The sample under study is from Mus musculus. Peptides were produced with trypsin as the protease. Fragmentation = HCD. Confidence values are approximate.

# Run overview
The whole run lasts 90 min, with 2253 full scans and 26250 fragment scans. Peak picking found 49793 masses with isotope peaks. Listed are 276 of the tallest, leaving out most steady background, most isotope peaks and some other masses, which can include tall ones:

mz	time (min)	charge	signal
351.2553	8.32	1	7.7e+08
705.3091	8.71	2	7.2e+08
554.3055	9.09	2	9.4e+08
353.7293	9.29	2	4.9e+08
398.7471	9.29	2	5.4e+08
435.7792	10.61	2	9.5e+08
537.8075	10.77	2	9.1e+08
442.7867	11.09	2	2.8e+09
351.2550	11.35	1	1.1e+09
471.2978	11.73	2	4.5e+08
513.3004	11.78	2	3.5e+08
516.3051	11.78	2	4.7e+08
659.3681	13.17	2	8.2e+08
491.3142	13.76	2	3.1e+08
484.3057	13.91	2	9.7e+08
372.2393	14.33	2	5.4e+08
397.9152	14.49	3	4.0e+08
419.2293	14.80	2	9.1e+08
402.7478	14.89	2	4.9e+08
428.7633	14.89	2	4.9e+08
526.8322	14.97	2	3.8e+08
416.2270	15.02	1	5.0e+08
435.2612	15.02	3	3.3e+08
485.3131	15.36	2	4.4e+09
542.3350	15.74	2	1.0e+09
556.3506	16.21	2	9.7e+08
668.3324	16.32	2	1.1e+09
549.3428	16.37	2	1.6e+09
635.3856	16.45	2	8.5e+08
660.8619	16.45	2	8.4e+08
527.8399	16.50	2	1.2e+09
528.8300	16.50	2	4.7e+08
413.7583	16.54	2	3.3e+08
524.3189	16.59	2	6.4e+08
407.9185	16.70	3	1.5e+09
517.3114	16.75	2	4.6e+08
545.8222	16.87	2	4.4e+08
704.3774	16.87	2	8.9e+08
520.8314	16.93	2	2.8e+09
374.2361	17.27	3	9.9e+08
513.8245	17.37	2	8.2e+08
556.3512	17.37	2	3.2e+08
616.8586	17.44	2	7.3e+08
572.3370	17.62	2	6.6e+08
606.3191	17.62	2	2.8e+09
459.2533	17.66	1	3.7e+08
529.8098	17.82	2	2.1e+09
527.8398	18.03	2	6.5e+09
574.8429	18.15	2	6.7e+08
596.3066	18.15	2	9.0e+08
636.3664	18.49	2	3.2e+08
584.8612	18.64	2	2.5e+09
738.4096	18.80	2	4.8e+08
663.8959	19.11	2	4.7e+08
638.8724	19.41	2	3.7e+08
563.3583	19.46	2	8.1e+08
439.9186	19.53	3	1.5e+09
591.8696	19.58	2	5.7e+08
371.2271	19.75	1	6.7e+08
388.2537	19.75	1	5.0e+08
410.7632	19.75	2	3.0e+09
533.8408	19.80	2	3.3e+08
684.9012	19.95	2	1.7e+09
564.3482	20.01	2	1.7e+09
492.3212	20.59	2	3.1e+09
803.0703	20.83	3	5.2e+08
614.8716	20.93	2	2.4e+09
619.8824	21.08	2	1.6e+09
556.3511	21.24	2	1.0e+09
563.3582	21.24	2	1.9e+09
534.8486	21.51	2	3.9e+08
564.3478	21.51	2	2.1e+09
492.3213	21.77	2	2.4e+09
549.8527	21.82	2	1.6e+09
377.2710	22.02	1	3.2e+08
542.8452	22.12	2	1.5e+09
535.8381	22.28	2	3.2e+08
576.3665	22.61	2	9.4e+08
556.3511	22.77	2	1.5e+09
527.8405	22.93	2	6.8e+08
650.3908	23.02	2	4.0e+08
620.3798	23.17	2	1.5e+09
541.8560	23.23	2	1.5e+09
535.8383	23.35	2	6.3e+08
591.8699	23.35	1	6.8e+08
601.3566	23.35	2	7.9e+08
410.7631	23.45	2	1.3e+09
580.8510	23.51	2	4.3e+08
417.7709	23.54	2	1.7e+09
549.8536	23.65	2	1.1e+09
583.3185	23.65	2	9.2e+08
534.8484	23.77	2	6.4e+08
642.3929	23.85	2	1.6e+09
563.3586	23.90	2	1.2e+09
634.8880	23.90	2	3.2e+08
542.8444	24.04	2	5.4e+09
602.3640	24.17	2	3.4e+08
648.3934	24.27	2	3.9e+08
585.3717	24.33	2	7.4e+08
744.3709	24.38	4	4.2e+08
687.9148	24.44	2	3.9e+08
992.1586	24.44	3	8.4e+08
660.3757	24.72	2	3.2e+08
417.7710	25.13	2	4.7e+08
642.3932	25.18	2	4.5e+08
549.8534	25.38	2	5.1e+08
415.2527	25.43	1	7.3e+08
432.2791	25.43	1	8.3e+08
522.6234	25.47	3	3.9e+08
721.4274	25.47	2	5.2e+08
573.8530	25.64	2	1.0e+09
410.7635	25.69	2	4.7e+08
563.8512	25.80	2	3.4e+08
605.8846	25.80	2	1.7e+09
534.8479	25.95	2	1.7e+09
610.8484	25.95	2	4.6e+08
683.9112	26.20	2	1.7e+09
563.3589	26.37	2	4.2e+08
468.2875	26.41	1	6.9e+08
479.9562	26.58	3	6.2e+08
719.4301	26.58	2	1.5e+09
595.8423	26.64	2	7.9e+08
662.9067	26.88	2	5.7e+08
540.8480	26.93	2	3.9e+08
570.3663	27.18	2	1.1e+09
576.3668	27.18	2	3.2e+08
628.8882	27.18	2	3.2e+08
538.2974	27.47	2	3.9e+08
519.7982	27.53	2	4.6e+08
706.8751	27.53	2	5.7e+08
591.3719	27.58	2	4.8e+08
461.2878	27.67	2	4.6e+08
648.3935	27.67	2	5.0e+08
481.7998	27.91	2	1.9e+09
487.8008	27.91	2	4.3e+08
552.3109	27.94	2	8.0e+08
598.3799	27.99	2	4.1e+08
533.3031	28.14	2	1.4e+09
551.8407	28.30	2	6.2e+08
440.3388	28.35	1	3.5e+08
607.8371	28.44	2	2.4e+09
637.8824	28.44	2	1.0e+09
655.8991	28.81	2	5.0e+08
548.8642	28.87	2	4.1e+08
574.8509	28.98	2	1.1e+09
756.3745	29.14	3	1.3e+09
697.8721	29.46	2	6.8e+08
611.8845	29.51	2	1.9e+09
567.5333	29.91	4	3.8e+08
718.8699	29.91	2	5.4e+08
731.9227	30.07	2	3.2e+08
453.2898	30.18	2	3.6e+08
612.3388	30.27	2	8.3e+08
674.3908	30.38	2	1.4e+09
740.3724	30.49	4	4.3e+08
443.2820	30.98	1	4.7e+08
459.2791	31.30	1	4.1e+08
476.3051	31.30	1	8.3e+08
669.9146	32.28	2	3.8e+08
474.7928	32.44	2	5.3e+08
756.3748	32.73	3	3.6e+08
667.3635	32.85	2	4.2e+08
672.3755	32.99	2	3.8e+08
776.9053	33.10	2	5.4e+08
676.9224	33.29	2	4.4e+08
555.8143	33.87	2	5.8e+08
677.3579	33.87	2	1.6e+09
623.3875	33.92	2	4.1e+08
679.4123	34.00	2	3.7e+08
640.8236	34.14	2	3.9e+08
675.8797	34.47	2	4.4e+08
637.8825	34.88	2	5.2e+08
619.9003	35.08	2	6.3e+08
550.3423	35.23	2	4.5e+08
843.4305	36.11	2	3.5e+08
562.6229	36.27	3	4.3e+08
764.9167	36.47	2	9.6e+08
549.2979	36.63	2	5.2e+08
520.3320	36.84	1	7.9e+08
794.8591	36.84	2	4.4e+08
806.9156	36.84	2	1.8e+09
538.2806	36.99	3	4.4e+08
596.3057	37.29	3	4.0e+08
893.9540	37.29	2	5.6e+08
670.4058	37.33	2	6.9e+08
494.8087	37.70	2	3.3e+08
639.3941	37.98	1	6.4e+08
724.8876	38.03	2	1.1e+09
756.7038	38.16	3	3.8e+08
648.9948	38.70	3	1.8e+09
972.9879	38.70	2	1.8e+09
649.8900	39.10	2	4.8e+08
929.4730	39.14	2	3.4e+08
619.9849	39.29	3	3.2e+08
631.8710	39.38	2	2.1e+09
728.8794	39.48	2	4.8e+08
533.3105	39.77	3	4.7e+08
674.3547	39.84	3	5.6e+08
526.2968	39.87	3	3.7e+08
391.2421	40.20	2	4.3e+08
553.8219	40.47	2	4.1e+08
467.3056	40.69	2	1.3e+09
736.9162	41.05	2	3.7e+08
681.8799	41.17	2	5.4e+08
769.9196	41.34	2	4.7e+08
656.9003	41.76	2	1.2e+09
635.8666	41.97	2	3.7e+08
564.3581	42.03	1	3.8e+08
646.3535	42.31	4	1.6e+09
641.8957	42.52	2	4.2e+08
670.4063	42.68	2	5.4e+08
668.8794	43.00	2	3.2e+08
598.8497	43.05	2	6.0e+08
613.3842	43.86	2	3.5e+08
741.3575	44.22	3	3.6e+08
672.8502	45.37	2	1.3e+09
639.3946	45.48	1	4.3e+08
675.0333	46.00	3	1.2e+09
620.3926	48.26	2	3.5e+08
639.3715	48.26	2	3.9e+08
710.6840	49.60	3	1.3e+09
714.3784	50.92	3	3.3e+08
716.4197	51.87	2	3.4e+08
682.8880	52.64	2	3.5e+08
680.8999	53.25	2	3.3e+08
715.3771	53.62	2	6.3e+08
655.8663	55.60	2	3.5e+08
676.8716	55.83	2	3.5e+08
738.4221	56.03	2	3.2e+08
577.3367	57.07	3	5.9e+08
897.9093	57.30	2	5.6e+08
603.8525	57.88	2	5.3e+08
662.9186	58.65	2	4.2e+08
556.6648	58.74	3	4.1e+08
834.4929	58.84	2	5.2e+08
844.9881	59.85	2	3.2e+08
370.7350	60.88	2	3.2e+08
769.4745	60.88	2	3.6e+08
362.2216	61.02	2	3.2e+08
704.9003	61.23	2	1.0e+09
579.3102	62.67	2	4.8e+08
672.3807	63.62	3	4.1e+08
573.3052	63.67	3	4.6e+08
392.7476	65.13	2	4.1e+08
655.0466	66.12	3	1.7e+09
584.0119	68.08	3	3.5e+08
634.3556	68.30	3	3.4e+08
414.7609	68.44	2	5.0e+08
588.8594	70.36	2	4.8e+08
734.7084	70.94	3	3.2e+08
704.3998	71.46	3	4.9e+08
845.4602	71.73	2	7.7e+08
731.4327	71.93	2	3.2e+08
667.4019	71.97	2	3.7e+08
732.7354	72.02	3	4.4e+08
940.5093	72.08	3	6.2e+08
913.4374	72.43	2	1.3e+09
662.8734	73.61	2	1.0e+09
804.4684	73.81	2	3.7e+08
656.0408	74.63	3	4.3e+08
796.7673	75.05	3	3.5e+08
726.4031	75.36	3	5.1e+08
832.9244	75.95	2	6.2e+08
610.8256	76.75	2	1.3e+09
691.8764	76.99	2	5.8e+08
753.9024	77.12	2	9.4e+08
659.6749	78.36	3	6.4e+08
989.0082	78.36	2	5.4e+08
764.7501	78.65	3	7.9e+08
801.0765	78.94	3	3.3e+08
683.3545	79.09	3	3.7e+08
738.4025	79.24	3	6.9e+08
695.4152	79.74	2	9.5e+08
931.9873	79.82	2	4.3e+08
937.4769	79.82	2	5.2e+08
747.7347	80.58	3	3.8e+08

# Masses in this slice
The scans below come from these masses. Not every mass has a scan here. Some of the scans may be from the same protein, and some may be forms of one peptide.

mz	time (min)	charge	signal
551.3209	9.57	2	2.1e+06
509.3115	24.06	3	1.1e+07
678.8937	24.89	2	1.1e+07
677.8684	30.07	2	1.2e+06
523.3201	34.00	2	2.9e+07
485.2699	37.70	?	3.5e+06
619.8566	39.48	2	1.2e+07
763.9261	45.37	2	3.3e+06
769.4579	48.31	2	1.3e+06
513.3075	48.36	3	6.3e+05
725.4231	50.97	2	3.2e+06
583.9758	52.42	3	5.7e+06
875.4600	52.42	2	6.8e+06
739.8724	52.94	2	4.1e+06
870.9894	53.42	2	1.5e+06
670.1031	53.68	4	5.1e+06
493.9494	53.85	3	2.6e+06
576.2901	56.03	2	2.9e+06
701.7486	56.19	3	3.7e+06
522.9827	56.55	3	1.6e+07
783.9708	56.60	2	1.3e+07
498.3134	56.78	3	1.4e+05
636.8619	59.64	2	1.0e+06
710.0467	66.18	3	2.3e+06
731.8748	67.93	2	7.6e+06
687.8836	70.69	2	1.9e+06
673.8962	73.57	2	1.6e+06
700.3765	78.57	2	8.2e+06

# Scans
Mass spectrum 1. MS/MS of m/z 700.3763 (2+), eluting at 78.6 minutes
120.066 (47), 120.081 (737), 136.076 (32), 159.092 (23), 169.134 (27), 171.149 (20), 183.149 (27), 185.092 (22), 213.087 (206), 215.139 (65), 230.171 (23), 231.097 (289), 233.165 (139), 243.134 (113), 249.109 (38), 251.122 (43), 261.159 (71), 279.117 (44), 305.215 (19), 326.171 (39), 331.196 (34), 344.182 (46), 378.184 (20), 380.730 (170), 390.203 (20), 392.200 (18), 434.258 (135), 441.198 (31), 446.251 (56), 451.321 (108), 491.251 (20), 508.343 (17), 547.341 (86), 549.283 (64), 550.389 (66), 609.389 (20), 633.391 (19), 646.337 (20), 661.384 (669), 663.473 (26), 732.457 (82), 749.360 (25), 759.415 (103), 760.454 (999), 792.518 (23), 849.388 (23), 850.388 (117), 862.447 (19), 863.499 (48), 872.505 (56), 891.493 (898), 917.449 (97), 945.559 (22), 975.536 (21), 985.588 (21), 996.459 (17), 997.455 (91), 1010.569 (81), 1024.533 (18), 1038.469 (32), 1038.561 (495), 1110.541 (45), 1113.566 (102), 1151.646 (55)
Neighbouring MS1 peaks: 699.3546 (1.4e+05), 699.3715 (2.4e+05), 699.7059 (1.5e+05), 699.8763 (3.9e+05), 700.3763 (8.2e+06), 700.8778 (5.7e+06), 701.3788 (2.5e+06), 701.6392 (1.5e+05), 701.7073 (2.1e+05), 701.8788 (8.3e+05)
Hits:
* (+304.21)-ELNVMFIET	almost certain
Assignments: y1 (120.066), y2 (249.109), b1 (434.258), b2 (547.341), b3 (661.384), b4 (760.454), b5 (891.493), b6 (1038.561), b7 (1151.646), y2-H2O (231.097), y3-H2O (344.182), y4-H2O (491.251), a3 (633.391), a4 (732.457), a5 (863.499), a6 (1010.569), internal IE-CO (215.139), internal FI-CO (233.165), internal IE (243.134), internal MF-CO (251.122), internal FI (261.159), internal MF (279.117), internal VMF (378.184), internal FIE (390.203), internal MFI (392.200), F immonium (120.081), whole tag (305.215)

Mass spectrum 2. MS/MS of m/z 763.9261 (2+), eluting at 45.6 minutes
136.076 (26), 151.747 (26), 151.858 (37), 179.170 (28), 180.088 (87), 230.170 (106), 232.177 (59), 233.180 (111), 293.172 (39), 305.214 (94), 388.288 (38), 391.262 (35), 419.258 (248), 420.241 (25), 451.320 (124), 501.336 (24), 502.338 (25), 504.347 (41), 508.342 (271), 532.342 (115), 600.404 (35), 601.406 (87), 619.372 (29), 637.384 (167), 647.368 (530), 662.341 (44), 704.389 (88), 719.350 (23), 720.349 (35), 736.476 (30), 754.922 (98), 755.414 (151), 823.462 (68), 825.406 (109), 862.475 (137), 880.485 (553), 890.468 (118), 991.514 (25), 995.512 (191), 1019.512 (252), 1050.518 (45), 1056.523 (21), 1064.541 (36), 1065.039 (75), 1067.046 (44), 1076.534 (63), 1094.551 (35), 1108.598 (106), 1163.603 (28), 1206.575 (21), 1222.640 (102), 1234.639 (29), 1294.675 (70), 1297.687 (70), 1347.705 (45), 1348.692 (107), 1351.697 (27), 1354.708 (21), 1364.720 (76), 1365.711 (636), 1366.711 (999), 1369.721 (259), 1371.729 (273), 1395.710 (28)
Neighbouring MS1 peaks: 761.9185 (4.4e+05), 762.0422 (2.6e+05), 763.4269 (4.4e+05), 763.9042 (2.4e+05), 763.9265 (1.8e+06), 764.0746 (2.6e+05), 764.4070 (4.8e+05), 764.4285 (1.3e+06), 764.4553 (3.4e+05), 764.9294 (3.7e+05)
Hits:
* (+304.21)-NIDGWEGK(+304.21)	almost certain
Assignments: y1 (451.320), y2 (508.342), y3 (637.384), y4 (823.462), y5 (880.485), y6 (995.512), y7 (1108.598), b1 (419.258), b2 (532.342), b3 (647.368), b4 (704.389), b5 (890.468), b6 (1019.512), b7 (1076.534), y5-H2O (862.475), a1 (391.262), a2 (504.347), a3 (619.372), a6 (991.514), precursor-H2O^2 (754.922), precursor-NH3^2 (755.414), whole tag (305.214)

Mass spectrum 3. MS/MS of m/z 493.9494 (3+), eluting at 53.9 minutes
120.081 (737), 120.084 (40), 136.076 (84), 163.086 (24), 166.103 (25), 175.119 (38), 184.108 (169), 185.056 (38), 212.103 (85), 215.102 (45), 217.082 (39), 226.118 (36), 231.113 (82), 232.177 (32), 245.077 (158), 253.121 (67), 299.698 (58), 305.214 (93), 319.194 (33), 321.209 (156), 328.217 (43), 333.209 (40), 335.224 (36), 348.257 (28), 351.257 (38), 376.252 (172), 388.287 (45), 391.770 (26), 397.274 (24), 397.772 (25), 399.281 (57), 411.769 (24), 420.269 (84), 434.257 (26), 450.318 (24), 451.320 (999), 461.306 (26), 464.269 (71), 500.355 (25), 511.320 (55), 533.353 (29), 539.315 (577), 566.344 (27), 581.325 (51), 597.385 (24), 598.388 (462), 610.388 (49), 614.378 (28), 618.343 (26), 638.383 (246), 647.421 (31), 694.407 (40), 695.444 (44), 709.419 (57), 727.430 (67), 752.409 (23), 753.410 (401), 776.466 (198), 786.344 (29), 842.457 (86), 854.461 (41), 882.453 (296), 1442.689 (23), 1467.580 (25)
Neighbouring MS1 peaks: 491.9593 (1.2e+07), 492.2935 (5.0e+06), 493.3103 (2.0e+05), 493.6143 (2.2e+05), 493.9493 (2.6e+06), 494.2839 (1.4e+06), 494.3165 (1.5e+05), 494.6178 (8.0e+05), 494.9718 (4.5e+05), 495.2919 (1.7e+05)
Hits:
* (+304.21)-AYVDEFK(+304.21)	highly likely
Assignments: y1 (451.320), y2 (598.388), y2^2 (299.698), y3 (727.430), y4 (842.457), b1 (376.252), b2 (539.315), b3 (638.383), b4 (753.410), b5 (882.453), y3-H2O (709.419), a1 (348.257), a2 (511.320), a3 (610.388), a5 (854.461), internal VD (215.102), internal DE-CO (217.082), internal DE (245.077), F immonium (120.081), Y immonium (136.076), whole tag (305.214)

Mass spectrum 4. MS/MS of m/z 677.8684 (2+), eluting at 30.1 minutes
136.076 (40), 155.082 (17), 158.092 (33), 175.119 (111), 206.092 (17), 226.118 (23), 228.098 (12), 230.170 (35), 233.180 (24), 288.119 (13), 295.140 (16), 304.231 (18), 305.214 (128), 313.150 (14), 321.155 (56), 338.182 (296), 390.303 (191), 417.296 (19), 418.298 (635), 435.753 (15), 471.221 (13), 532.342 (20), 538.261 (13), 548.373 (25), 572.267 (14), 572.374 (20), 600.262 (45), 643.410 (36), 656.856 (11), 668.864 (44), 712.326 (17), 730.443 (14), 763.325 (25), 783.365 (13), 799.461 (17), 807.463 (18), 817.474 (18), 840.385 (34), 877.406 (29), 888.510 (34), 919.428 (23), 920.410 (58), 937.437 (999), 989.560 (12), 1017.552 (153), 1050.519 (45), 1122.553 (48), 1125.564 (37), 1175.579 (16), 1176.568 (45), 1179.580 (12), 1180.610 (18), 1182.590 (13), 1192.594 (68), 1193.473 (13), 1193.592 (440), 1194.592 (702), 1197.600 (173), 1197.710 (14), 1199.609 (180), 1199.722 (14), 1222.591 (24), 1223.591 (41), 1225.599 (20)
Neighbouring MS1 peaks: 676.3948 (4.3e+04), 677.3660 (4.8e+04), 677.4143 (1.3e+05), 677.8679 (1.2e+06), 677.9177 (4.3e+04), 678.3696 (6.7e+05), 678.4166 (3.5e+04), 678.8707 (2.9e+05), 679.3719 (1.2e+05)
Hits:
* (+304.21)-LPGASSAEYR	almost certain
Assignments: y1 (175.119), y2 (338.182), y4 (538.261), y5^2 (313.150), y6 (712.326), y7 (783.365), y8 (840.385), y9 (937.437), b1 (418.298), b3 (572.374), b4 (643.410), b5 (730.443), b6 (817.474), b7 (888.510), b8 (1017.552), b9 (1180.610), y1-NH3 (158.092), y2-NH3 (321.155), y9-H2O (919.428), y9-NH3 (920.410), b6-H2O (799.461), a1 (390.303), a8 (989.560), precursor-H2O^2 (668.864), internal PG (155.082), internal PGA (226.118), internal SAE (288.119), internal PGASSA (471.221), Y immonium (136.076), whole tag (305.214)

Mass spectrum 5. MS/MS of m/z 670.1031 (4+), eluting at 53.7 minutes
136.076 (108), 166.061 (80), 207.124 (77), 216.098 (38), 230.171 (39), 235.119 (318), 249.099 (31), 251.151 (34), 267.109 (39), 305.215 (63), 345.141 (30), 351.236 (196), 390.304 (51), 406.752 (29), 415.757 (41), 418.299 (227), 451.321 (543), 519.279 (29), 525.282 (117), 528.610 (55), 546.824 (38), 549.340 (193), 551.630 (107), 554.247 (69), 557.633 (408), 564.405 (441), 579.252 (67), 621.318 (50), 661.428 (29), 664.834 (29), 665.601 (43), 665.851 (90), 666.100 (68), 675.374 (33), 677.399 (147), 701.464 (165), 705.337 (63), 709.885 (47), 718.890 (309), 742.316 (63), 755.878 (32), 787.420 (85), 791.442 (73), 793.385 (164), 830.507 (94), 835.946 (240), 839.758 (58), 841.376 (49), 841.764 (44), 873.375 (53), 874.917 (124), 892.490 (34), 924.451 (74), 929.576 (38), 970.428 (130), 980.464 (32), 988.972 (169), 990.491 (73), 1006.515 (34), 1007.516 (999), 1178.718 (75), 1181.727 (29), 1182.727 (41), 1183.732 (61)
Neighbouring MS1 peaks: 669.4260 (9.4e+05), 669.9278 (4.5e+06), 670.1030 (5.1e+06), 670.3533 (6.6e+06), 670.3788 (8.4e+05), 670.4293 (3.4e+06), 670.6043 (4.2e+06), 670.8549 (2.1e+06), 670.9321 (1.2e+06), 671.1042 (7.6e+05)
Hits:
* (+304.21)-IMQNTDPHSQEYVEHLK(+304.21)	almost certain
Assignments: y1 (451.321), y2 (564.405), y3 (701.464), y3^2 (351.236), y4 (830.507), y4^2 (415.757), y5 (929.576), y6^2 (546.824), y8^2 (675.374), y9^2 (718.890), y10^2 (787.420), y10^3 (525.282), y11^2 (835.946), y11^3 (557.633), b1 (418.299), b2 (549.340), b3 (677.399), b4 (791.442), b5 (892.490), b6 (1007.516), b8^2 (621.318), b9^2 (664.834), b11^2 (793.385), b12^2 (874.917), b13^2 (924.451), b14^2 (988.972), b15^3 (705.337), y4-H2O^2 (406.752), y9-H2O^2 (709.885), b6-NH3 (990.491), b14-NH3^2 (980.464), a1 (390.304), precursor-H2O^4 (665.601), precursor-NH3^4 (665.851), internal PH-CO (207.124), internal NT (216.098), internal PH (235.119), internal EH-H2O (249.099), internal HL (251.151), internal EH (267.109), internal SQE (345.141), internal PHSQE (579.252), internal PHSQEY (742.316), Y immonium (136.076), whole tag (305.215), precursor-NH3^4+i (666.100)

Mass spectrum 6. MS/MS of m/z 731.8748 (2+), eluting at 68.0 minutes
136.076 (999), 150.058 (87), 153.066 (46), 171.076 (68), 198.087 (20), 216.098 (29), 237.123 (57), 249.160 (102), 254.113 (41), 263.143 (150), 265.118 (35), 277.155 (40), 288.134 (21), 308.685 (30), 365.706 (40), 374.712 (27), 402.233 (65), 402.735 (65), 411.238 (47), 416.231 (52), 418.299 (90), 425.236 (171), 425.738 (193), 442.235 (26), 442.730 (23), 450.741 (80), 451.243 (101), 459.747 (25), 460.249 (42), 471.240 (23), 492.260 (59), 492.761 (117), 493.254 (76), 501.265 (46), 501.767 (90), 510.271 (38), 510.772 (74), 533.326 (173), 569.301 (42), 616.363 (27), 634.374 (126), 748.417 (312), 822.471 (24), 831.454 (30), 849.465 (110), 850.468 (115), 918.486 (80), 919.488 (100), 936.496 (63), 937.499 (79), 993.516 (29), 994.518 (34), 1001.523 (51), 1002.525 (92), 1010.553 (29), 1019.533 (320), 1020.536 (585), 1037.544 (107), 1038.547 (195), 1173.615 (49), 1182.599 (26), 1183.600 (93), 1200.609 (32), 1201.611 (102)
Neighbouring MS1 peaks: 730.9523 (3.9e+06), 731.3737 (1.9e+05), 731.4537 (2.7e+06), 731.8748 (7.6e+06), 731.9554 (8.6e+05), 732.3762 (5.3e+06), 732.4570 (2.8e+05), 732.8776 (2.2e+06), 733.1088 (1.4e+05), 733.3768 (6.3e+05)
Hits:
* (+304.21)-LDTNTSTYLM	almost certain
Assignments: y1 (150.058), y2 (263.143), b1 (418.299), b2 (533.326), b3 (634.374), b4 (748.417), b5 (849.465), b6 (936.496), b7 (1037.544), b8 (1200.609), b3-H2O (616.363), b5-H2O (831.454), b6-H2O (918.486), b7-H2O (1019.533), b8-H2O (1182.599), internal TN-H2O (198.087), internal TN (216.098), internal TY-CO (237.123), internal YL-CO (249.160), internal TY (265.118), internal YL (277.155), Y immonium (136.076), b5+i (850.468)

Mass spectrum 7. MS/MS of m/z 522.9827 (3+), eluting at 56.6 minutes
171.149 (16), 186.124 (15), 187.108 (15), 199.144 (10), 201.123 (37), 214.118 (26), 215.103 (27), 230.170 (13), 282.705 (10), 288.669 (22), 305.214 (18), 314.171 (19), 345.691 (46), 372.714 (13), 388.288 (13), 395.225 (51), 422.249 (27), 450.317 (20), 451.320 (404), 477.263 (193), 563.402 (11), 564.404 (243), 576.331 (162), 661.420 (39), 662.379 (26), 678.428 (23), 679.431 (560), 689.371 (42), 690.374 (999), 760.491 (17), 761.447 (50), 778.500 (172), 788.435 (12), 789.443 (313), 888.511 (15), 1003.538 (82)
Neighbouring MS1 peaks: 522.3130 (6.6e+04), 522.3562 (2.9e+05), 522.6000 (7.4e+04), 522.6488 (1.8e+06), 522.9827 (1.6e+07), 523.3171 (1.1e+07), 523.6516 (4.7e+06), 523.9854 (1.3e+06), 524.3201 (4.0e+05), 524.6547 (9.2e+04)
Hits:
* (+304.21)-GDVNVVDLK(+304.21)	almost certain
Assignments: y1 (451.320), y2 (564.404), y2^2 (282.705), y3 (679.431), y4 (778.500), b2 (477.263), b3 (576.331), b4 (690.374), b5 (789.443), b6 (888.511), b7 (1003.538), y3-H2O (661.420), y4-H2O (760.491), a4 (662.379), a5 (761.447), internal VV-CO (171.149), internal VN-CO (186.124), internal DV-CO (187.108), internal VV (199.144), internal VN (214.118), internal DV (215.103), internal VVD (314.171), whole tag (305.214)

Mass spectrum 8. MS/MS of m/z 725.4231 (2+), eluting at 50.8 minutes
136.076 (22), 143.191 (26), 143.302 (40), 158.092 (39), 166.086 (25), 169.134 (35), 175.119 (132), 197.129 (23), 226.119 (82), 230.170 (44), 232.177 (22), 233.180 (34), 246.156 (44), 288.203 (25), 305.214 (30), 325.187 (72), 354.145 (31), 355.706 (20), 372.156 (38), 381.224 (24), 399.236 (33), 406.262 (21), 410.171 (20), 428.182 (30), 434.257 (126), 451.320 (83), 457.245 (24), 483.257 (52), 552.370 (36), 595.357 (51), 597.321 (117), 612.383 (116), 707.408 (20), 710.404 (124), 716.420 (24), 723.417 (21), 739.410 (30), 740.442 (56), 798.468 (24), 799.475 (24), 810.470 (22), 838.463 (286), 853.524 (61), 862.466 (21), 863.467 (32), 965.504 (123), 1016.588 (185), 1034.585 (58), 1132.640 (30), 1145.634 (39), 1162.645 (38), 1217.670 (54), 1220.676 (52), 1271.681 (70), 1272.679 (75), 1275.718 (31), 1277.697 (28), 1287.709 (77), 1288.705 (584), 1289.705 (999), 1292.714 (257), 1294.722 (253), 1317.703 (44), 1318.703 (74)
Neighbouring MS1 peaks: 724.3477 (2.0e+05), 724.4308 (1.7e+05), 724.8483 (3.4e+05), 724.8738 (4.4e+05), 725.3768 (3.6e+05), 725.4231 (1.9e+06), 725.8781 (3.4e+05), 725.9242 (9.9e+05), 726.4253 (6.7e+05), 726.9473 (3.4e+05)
Hits:
* (+304.21)-EYIQPVQLR	almost certain
Assignments: y1 (175.119), y2 (288.203), y5 (612.383), y6 (740.442), y7 (853.524), y8 (1016.588), b1 (434.257), b2 (597.321), b3 (710.404), b4 (838.463), b6 (1034.585), b7 (1162.645), b8 (1275.718), y1-NH3 (158.092), y3-NH3 (399.236), y5-NH3 (595.357), y6-NH3 (723.417), a1 (406.262), a4 (810.470), precursor-H2O^2 (716.420), internal QPV (325.187), Y immonium (136.076), whole tag (305.214)

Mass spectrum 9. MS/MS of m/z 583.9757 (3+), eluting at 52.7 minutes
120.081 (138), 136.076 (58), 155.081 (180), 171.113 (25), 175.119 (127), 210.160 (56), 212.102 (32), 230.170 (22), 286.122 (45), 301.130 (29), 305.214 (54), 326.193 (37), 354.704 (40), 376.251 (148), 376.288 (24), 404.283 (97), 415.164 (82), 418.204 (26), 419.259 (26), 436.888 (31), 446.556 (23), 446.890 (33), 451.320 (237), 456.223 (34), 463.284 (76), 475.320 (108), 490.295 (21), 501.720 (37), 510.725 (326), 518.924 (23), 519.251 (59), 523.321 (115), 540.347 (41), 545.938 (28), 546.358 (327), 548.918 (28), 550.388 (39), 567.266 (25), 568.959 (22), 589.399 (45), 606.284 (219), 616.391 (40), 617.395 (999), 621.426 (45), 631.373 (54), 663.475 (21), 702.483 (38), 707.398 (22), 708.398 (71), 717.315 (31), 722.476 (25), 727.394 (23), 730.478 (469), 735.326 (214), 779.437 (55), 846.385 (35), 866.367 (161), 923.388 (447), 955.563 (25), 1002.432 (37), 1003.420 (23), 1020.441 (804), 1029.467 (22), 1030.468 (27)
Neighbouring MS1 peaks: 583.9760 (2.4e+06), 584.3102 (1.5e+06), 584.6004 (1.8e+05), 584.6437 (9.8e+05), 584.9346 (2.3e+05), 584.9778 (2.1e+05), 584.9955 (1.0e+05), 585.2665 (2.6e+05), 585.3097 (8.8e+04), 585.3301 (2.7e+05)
Hits:
* (+304.21)-VAAALPGMESTQDR	almost certain
Assignments: y1 (175.119), y3 (418.204), y4 (519.251), y5 (606.284), y6 (735.326), y7 (866.367), y8 (923.388), y9 (1020.441), y9^2 (510.725), y10^2 (567.266), b1 (404.283), b2 (475.320), b3 (546.358), b4 (617.395), b5 (730.478), y6-H2O (717.315), y9-H2O (1002.432), y9-NH3 (1003.420), y9-H2O^2 (501.720), a1 (376.288), a4 (589.399), a5 (702.483), internal PG (155.081), internal PGM (286.122), internal PGME (415.164), whole tag (305.214)

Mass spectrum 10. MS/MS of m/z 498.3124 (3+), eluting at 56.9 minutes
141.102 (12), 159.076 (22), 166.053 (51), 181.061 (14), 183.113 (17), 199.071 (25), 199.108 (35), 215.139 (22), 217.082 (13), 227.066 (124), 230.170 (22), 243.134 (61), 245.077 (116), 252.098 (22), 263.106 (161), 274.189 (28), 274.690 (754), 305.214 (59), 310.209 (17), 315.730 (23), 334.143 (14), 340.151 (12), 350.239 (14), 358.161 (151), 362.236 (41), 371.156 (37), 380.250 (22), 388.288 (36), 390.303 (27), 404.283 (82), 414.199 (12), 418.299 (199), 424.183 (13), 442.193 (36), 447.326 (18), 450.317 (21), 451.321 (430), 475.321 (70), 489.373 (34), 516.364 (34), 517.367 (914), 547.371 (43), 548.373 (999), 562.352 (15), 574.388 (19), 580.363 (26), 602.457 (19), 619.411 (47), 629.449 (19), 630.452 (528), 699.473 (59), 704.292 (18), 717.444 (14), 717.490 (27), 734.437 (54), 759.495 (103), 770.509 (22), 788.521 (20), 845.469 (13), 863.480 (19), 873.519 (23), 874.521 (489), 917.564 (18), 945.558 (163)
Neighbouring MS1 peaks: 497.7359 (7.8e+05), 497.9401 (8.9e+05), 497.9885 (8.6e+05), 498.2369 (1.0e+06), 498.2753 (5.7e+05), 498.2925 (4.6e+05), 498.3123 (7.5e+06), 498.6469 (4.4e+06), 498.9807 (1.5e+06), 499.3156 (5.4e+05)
Hits:
* (+304.21)-LVIEDAPK(+304.21)	almost certain
Assignments: y1 (451.321), y2 (548.373), y2^2 (274.690), y3 (619.411), y3^2 (310.209), y4 (734.437), y5 (863.480), b1 (418.299), b2 (517.367), b3 (630.452), b4 (759.495), b5 (874.521), b6 (945.558), y5-H2O (845.469), a1 (390.303), a2 (489.373), a3 (602.457), a6 (917.564), internal IE-CO (215.139), internal ED-CO (217.082), internal ED-H2O (227.066), internal IE (243.134), internal ED (245.077), internal IED-H2O (340.151), internal IED (358.161), whole tag (305.214)

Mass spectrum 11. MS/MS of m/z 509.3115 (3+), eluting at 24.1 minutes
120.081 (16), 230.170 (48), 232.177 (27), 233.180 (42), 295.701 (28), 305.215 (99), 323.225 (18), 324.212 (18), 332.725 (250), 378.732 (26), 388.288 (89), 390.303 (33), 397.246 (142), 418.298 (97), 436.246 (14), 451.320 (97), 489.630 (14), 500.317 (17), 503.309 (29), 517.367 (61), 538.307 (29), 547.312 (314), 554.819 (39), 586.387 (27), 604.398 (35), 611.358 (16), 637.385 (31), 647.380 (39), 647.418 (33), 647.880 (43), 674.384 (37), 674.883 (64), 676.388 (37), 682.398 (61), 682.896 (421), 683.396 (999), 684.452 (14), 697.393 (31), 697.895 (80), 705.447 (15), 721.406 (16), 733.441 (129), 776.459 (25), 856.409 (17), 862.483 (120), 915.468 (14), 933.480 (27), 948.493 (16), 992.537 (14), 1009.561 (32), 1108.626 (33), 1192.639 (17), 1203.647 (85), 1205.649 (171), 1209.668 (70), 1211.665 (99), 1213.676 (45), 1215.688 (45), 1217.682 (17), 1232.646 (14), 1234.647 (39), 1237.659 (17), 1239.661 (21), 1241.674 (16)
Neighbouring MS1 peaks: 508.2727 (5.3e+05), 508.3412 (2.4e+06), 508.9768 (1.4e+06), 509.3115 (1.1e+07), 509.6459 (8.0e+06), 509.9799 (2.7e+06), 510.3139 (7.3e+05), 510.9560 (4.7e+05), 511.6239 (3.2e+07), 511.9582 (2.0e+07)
Hits:
* (+304.21)-IVSEEGRK(+304.21)	almost certain
Assignments: y1 (451.320), y3^2 (332.725), y4^2 (397.246), y6 (1009.561), y7 (1108.626), y7^2 (554.819), b1 (418.298), b2 (517.367), b3 (604.398), b4 (733.441), b5 (862.483), b7^2 (538.307), y2-NH3^2 (295.701), y3-NH3 (647.418), y3-NH3^2 (324.212), y4-NH3 (776.459), y6-NH3 (992.537), b3-H2O (586.387), a1 (390.303), a4 (705.447), precursor-H2O^3 (503.309), whole tag (305.215)

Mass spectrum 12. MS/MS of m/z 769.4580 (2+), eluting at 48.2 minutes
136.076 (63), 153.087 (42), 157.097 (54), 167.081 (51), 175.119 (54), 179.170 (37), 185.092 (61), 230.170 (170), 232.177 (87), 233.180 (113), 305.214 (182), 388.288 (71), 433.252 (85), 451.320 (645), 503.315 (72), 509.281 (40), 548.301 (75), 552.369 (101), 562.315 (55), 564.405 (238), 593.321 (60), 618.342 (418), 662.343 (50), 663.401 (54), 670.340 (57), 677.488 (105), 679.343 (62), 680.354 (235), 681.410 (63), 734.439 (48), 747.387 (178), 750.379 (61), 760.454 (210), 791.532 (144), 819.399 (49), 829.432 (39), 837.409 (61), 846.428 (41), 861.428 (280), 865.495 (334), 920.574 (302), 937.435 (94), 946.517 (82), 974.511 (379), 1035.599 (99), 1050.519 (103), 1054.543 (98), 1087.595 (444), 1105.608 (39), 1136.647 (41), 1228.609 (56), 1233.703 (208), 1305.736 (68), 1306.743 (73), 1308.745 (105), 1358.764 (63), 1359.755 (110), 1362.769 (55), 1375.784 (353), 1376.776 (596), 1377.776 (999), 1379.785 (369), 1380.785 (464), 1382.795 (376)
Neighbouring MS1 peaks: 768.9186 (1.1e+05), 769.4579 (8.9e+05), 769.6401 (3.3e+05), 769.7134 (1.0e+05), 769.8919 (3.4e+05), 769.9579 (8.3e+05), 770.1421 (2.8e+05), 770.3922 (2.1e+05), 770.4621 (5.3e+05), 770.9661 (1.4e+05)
Hits:
* (+304.21)-PTDENLLK(+304.21)	almost certain
Assignments: y1 (451.320), y2 (564.405), y3 (677.488), y4 (791.532), y5 (920.574), y6 (1035.599), y7 (1136.647), b2 (503.315), b3 (618.342), b4 (747.387), b5 (861.428), b6 (974.511), b7 (1087.595), a6 (946.517), precursor-H2O^2 (760.454), whole tag (305.214)

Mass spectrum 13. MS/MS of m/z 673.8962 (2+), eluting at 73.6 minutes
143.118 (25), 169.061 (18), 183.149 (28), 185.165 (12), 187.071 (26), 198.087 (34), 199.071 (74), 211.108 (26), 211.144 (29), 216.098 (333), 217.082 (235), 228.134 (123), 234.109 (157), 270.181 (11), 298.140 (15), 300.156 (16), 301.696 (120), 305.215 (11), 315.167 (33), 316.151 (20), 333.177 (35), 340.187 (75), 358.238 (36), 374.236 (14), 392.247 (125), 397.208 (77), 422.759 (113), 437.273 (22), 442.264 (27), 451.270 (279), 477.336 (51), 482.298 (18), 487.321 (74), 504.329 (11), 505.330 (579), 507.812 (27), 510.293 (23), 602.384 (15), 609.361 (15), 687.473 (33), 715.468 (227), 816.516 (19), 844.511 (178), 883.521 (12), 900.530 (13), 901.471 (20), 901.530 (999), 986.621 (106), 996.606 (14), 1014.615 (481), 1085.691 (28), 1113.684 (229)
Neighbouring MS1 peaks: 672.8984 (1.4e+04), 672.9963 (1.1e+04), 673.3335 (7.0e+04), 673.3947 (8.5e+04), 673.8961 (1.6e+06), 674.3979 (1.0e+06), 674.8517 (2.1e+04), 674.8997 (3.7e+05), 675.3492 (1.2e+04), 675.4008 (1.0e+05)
Hits:
* (+304.21)-SIPLEGLVQS	almost certain
Assignments: y2 (234.109), y3 (333.177), b1 (392.247), b2 (505.330), b3 (602.384), b4 (715.468), b5 (844.511), b6 (901.530), b7 (1014.615), b8 (1113.684), y2-H2O (216.098), y2-NH3 (217.082), y3-H2O (315.167), y3-NH3 (316.151), b2-H2O (487.321), b6-H2O (883.521), b7-H2O (996.606), a2 (477.336), a4 (687.473), a5 (816.516), a7 (986.621), a8 (1085.691), internal EG-H2O (169.061), internal IP-CO (183.149), internal EG (187.071), internal IP (211.144), internal VQ (228.134), internal GLV (270.181), internal LEG (300.156), internal PLE (340.187), internal PLEG (397.208), internal PLEGL (510.293), internal PLEGLV (609.361), whole tag (305.215)

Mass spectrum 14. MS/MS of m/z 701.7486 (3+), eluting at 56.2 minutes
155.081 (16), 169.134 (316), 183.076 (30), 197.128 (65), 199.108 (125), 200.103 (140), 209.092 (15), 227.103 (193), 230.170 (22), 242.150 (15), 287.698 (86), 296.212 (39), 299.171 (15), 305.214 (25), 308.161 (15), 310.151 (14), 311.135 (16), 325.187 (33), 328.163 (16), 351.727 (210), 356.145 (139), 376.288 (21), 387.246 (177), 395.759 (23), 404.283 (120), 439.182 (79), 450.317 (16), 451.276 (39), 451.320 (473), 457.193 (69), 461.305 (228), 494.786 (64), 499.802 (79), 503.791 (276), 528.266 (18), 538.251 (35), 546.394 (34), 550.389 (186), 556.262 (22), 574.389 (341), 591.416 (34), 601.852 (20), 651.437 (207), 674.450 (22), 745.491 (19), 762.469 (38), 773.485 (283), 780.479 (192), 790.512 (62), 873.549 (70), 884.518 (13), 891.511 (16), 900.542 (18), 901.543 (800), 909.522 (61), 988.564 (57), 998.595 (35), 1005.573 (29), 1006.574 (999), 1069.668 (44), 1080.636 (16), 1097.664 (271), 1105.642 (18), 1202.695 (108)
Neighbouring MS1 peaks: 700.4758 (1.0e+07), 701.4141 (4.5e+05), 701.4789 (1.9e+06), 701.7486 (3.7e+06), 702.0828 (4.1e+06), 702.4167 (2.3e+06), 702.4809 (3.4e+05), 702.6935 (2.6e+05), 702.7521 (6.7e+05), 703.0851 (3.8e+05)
Hits:
* (+304.21)-VGLQAQPVPEETVK(+304.21)	almost certain
Assignments: y1 (451.320), y2 (550.389), y3 (651.437), y4 (780.479), y5 (909.522), y6 (1006.574), y6^2 (503.791), y7 (1105.642), y8 (1202.695), y8^2 (601.852), b1 (404.283), b2 (461.305), b3 (574.389), b5 (773.485), b6 (901.543), b7 (998.595), b8 (1097.664), y4-H2O (762.469), y5-H2O (891.511), y6-H2O (988.564), y6-H2O^2 (494.786), b6-NH3 (884.518), b8-NH3 (1080.636), a1 (376.288), a3 (546.394), a5 (745.491), a6 (873.549), a8 (1069.668), internal PV-CO (169.134), internal PV (197.128), internal PE-CO (199.108), internal QA (200.103), internal PE-H2O (209.092), internal PE (227.103), internal LQ (242.150), internal GLQ (299.171), internal QPV (325.187), internal QAQ (328.163), internal PEE (356.145), internal PEET (457.193), internal PEETV (556.262), whole tag (305.214)

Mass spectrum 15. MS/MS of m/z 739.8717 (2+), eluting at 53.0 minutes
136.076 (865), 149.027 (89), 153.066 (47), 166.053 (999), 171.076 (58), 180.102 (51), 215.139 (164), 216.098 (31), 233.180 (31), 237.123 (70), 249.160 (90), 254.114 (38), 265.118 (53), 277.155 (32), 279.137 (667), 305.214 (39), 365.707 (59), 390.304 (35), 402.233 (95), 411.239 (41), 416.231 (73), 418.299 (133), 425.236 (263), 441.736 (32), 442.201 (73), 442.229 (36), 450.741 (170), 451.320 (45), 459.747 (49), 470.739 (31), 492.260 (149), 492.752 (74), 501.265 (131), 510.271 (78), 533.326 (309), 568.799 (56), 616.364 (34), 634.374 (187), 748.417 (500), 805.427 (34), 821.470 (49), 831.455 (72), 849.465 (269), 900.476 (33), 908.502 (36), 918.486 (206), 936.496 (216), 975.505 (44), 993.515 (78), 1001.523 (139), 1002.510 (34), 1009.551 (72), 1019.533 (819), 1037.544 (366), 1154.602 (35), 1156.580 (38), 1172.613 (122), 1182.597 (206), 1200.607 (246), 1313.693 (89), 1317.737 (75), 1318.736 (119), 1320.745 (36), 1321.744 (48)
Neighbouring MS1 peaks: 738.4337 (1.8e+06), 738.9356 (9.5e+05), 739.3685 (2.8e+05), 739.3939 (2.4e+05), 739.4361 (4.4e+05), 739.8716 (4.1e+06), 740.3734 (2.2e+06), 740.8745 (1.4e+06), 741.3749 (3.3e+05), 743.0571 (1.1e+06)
Relative to scan 6, this peptide measures about 15.99 Da heavier. Recurring here: that scan's b1, b2, b3, b4, b5, b6, b7 and b8. Shifted by that mass: that scan's y1 to 166.053, y2 to 279.137.
Hits:
* (+304.21)-LDTNTSTYLM(+15.99)	almost certain
Assignments: y1 (166.053), y2 (279.137), y3 (442.201), b1 (418.299), b2 (533.326), b3 (634.374), b4 (748.417), b5 (849.465), b6 (936.496), b7 (1037.544), b8 (1200.607), b9 (1313.693), y2-CH4SO (215.139), b3-H2O (616.364), b5-H2O (831.455), b6-H2O (918.486), b7-H2O (1019.533), b8-H2O (1182.597), a1 (390.304), a5 (821.470), a6 (908.502), a7 (1009.551), a8 (1172.613), internal TN (216.098), internal TY-CO (237.123), internal YL-CO (249.160), internal TY (265.118), internal YL (277.155), Y immonium (136.076), whole tag (305.214)

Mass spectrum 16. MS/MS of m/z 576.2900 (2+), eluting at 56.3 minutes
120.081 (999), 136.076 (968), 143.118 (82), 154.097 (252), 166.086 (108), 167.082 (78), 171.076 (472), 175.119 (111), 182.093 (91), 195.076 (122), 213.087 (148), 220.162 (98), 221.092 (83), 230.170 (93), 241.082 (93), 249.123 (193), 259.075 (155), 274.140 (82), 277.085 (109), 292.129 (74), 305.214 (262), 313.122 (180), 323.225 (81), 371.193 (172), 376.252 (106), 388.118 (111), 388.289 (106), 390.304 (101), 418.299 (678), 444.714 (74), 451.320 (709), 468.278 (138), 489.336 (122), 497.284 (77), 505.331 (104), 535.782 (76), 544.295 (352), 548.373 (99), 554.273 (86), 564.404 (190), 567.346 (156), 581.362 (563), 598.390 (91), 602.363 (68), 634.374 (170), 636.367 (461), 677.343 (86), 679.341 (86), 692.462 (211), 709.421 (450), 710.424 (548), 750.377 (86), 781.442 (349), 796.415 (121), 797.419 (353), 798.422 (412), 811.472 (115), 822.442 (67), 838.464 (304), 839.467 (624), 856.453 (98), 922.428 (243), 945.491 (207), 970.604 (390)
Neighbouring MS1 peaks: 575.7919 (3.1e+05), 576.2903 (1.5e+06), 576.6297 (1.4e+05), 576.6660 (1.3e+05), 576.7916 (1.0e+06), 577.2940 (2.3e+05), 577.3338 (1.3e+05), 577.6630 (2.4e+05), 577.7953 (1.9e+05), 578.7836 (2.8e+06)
Hits: no confident match

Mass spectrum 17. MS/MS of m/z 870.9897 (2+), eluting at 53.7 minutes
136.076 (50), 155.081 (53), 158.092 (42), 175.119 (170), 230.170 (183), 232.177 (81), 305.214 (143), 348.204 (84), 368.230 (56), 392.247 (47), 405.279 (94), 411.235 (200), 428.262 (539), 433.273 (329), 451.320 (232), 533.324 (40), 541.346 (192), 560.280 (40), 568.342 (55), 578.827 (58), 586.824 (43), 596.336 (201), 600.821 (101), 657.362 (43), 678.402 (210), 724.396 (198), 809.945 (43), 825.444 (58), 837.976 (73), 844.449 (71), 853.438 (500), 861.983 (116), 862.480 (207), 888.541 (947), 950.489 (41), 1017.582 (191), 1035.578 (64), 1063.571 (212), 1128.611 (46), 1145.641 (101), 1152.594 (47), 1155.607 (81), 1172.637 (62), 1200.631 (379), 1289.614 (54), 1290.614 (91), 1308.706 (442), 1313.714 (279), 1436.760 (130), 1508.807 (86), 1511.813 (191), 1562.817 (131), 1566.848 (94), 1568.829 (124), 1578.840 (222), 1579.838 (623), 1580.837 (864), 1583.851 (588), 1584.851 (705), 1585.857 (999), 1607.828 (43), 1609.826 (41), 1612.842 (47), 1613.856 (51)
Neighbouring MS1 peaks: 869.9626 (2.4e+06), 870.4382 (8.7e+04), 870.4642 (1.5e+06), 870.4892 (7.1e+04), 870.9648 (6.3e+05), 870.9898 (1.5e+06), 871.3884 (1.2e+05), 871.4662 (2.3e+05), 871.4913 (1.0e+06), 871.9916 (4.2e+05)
Hits: unknown

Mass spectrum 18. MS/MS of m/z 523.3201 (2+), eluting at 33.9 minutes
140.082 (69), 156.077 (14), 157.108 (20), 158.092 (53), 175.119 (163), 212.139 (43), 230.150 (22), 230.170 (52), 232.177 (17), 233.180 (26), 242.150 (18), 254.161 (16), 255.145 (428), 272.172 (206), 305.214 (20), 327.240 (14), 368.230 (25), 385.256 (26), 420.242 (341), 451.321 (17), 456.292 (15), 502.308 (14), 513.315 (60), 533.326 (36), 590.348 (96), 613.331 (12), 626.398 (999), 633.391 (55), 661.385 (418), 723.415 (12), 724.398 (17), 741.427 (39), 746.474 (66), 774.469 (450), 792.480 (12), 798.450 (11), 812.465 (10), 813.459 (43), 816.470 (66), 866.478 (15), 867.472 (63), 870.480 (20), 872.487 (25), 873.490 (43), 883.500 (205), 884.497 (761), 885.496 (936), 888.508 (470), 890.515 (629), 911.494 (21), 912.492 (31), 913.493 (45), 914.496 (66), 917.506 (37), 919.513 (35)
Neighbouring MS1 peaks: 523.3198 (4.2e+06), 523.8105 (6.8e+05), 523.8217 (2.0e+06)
Hits:
* (+304.21)-DIGAIPR	almost certain
Assignments: y1 (175.119), y2 (272.172), y3 (385.256), y4 (456.292), y5 (513.315), y6 (626.398), b1 (420.242), b2 (533.326), b3 (590.348), b4 (661.385), b5 (774.469), y1-H2O (157.108), y1-NH3 (158.092), y2-H2O (254.161), y2-NH3 (255.145), y3-NH3 (368.230), a4 (633.391), a5 (746.474), internal IGA (242.150), whole tag (305.214)

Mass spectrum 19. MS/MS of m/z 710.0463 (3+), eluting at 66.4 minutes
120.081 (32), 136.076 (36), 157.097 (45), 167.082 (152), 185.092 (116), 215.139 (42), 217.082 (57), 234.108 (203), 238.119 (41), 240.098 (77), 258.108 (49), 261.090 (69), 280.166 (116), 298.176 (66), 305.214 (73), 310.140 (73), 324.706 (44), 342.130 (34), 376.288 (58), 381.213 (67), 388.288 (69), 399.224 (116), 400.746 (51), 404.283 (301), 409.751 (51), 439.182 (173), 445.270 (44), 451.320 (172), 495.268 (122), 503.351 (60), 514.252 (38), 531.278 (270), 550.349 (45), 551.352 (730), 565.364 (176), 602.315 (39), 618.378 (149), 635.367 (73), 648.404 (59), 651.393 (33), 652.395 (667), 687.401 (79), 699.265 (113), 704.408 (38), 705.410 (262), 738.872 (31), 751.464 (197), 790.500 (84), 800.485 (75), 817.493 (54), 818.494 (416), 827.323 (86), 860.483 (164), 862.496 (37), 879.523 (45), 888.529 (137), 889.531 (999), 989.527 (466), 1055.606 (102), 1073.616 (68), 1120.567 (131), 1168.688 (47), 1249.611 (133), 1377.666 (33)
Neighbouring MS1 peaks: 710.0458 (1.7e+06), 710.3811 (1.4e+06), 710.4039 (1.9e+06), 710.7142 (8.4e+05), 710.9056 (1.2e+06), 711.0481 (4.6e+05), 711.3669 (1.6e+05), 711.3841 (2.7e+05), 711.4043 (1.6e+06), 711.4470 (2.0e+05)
Hits:
* (+304.21)-VFPPDEMEQVSNK(+304.21)	almost certain
Assignments: y1 (451.320), y2 (565.364), y3 (652.395), y4 (751.464), y5 (879.523), b1 (404.283), b2 (551.352), b3 (648.404), b5 (860.483), b6 (989.527), b7 (1120.567), b8 (1249.611), b9 (1377.666), y3-NH3 (635.367), y5-NH3 (862.496), a1 (376.288), internal EQ-H2O (240.098), internal EQ (258.108), internal EM (261.090), internal PPD (310.140), internal PDE (342.130), internal PPDE (439.182), internal PPDEME (699.265), F immonium (120.081), whole tag (305.214)

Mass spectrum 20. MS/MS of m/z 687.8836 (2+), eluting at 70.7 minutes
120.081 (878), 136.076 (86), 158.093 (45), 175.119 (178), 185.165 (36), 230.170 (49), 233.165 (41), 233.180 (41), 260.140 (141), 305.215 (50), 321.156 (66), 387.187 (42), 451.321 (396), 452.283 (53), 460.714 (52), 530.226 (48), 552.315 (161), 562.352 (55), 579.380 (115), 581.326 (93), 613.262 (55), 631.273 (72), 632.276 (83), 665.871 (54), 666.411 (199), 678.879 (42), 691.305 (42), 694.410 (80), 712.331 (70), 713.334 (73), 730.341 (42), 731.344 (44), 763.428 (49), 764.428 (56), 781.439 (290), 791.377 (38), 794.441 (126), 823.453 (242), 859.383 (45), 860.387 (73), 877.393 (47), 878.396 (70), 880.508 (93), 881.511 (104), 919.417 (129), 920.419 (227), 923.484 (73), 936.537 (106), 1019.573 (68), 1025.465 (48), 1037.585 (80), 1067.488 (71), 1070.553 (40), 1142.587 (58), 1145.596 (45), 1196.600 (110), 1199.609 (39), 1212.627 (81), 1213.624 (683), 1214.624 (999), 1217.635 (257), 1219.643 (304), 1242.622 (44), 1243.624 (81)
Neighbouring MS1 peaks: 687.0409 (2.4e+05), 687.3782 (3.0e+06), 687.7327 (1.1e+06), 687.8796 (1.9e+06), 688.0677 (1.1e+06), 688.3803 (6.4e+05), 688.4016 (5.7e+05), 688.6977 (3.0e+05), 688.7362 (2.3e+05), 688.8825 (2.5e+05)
Hits:
* (+304.21)-FELELTYR	almost certain
Assignments: y1 (175.119), y4 (552.315), y6 (794.441), y7 (923.484), b1 (452.283), b2 (581.326), b3 (694.410), b4 (823.453), b5 (936.537), b6 (1037.585), y1-NH3 (158.093), y2-NH3 (321.156), b6-H2O (1019.573), a3 (666.411), precursor-H2O^2 (678.879), F immonium (120.081), Y immonium (136.076), whole tag (305.215)

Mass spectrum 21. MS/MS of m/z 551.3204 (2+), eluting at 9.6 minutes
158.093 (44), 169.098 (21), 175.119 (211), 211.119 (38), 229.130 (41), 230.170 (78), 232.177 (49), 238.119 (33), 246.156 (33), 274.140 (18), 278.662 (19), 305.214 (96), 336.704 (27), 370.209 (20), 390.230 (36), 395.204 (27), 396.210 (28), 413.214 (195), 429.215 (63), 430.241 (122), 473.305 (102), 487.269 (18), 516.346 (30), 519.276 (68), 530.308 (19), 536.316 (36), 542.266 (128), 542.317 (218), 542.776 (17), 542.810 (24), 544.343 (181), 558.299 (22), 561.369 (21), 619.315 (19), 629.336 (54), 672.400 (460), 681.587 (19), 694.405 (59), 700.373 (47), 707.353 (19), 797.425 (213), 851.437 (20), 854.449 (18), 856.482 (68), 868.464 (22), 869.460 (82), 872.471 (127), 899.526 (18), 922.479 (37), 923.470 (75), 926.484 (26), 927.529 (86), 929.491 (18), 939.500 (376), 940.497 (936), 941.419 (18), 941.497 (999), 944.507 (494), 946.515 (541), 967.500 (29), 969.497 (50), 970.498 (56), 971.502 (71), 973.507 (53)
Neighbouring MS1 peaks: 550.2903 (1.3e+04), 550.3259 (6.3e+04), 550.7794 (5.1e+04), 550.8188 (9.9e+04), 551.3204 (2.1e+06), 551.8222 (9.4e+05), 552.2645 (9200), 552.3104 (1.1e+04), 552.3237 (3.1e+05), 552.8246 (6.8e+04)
Hits:
* (+304.21)-PAAQPSAR	almost certain
Assignments: y1 (175.119), y2 (246.156), y4 (430.241), y5 (558.299), y6 (629.336), y7 (700.373), b2 (473.305), b3 (544.343), b4 (672.400), b6 (856.482), b7 (927.529), y1-NH3 (158.093), y2-NH3 (229.130), y4-NH3 (413.214), a3 (516.346), a7 (899.526), precursor-H2O^2 (542.317), precursor-NH3^2 (542.810), whole tag (305.214)

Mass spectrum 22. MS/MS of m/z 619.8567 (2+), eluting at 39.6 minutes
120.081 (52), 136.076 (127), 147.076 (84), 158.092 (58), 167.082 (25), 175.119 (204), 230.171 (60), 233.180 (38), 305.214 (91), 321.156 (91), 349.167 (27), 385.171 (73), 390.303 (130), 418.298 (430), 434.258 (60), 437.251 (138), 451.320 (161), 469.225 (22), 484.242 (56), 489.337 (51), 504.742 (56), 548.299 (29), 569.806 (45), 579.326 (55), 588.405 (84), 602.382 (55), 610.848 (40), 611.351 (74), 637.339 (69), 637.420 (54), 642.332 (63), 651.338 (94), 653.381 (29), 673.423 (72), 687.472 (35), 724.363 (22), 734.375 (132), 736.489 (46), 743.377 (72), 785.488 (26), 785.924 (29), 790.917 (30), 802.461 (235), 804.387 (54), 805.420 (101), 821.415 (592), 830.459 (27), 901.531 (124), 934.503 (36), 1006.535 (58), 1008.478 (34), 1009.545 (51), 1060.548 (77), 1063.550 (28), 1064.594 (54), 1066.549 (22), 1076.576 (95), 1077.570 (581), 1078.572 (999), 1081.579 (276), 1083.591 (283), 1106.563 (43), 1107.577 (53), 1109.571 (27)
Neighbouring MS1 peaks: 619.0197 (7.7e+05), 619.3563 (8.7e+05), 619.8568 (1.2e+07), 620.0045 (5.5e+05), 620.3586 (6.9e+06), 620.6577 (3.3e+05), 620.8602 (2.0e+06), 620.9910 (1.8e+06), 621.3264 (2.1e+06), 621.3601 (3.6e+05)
Hits:
* (+304.21)-LPSAEVYR	almost certain
Assignments: y1 (175.119), y3 (437.251), y6 (724.363), y7 (821.415), b1 (418.298), b3 (602.382), b4 (673.423), b5 (802.461), b6 (901.531), b7 (1064.594), y1-NH3 (158.092), y2-NH3 (321.156), y7-NH3 (804.387), a1 (390.303), precursor-H2O^2 (610.848), internal PSAE (385.171), internal PSAEV (484.242), Y immonium (136.076), whole tag (305.214)

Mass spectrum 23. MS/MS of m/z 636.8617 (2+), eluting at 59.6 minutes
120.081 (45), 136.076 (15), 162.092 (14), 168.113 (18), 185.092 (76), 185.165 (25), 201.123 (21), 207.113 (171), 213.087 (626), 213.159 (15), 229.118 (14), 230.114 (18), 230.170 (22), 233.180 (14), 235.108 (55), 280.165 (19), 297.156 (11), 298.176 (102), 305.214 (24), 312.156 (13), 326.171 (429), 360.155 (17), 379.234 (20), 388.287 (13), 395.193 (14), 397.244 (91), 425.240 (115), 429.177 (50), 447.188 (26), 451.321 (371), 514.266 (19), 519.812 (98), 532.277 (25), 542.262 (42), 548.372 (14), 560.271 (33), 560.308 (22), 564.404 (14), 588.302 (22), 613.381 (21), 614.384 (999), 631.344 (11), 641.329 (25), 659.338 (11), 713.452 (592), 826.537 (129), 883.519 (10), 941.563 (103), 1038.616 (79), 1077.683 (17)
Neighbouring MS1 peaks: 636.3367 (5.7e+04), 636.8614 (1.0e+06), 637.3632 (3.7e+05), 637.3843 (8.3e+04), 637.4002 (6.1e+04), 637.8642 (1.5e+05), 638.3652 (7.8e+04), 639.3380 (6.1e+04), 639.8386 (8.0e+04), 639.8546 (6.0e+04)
Hits:
* SFPDIVYK(+304.21)	almost certain
Assignments: y1 (451.321), y2 (614.384), y3 (713.452), y4 (826.537), y5 (941.563), y6 (1038.616), y6^2 (519.812), b2 (235.108), b4 (447.188), b5 (560.271), b6 (659.338), b4-H2O (429.177), b5-H2O (542.262), b6-H2O (641.329), a2 (207.113), a5 (532.277), a6 (631.344), internal PD-CO (185.092), internal IV-CO (185.165), internal DI-CO (201.123), internal PD (213.087), internal IV (213.159), internal DI (229.118), internal PDI (326.171), internal FPD (360.155), internal PDIV (425.240), internal PDIVY (588.302), F immonium (120.081), Y immonium (136.076), whole tag (305.214)

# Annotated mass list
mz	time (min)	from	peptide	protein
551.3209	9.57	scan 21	(+304.21)-PAAQPSAR	Mtch1
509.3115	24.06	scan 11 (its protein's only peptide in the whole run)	(+304.21)-IVSEEGRK(+304.21)	Kcnab1 (rests on one peptide)
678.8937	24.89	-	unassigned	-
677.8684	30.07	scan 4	(+304.21)-LPGASSAEYR	Sos1
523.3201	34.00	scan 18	(+304.21)-DIGAIPR	Dpysl5
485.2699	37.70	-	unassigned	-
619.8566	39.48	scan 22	(+304.21)-LPSAEVYR	Sos1
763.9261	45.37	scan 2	(+304.21)-NIDGWEGK(+304.21)	Sos1 (or a close relative)
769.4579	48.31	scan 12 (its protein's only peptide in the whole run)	(+304.21)-PTDENLLK(+304.21)	Mrpl15 (rests on one peptide)
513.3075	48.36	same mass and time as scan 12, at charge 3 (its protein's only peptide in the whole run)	(+304.21)-PTDENLLK(+304.21)	Mrpl15 (rests on one peptide)
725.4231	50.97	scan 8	(+304.21)-EYIQPVQLR	Sos1
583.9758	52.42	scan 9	(+304.21)-VAAALPGMESTQDR	Rab6a
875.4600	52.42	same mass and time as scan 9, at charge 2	(+304.21)-VAAALPGMESTQDR	Rab6a
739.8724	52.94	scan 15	(+304.21)-LDTNTSTYLM(+15.99)	Dpysl5
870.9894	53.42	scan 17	unassigned	-
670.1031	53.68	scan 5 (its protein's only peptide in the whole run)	(+304.21)-IMQNTDPHSQEYVEHLK(+304.21)	Eif3c (rests on one peptide)
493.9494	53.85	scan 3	(+304.21)-AYVDEFK(+304.21)	Rnpep
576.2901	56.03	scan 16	unassigned	-
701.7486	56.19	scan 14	(+304.21)-VGLQAQPVPEETVK(+304.21)	Ank3
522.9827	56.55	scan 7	(+304.21)-GDVNVVDLK(+304.21)	Pde1a
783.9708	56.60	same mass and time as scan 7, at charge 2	(+304.21)-GDVNVVDLK(+304.21)	Pde1a
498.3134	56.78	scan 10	(+304.21)-LVIEDAPK(+304.21)	Ank3
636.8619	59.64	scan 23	SFPDIVYK(+304.21)	Dpysl5
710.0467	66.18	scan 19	(+304.21)-VFPPDEMEQVSNK(+304.21)	Mtch1
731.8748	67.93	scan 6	(+304.21)-LDTNTSTYLM	Dpysl5
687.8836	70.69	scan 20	(+304.21)-FELELTYR	Rnpep
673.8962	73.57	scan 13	(+304.21)-SIPLEGLVQS	Farsa
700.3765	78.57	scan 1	(+304.21)-ELNVMFIET	Rab6a

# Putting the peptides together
- Scans 1 and 9: 2 peptides of Ras-related protein Rab-6A (Rab6a, P35279). These scans cover residues 147-155 and 170-183 of its 208 residues.
- Scans 2, 4, 8 and 22: 4 peptides of Son of sevenless homolog 1 (Sos1, Q62245). These scans cover residues 428-435, 480-489, 569-576 and 680-688 of its 1319 residues. 1 of the peptides could also come from a close relative.
- Scans 3 and 20: 2 peptides of Aminopeptidase B (Rnpep, Q8VCT3). These scans cover residues 136-143 and 440-446 of its 650 residues.
- Scans 6, 15, 18 and 23: 3 peptides of Dihydropyrimidinase-related protein 5 (Dpysl5, Q9EQF6). These scans cover residues 183-189, 302-311 and 466-473 of its 564 residues.
- Scans 10 and 14: 2 peptides of Ankyrin-3 (Ank3, G5E8K5). These scans cover residues 1178-1191 and 1898-1905 of its 1961 residues.
- Scans 19 and 21: 2 peptides of Mitochondrial carrier homolog 1 (Mtch1, Q791T5). These scans cover residues 56-63 and 172-184 of its 389 residues.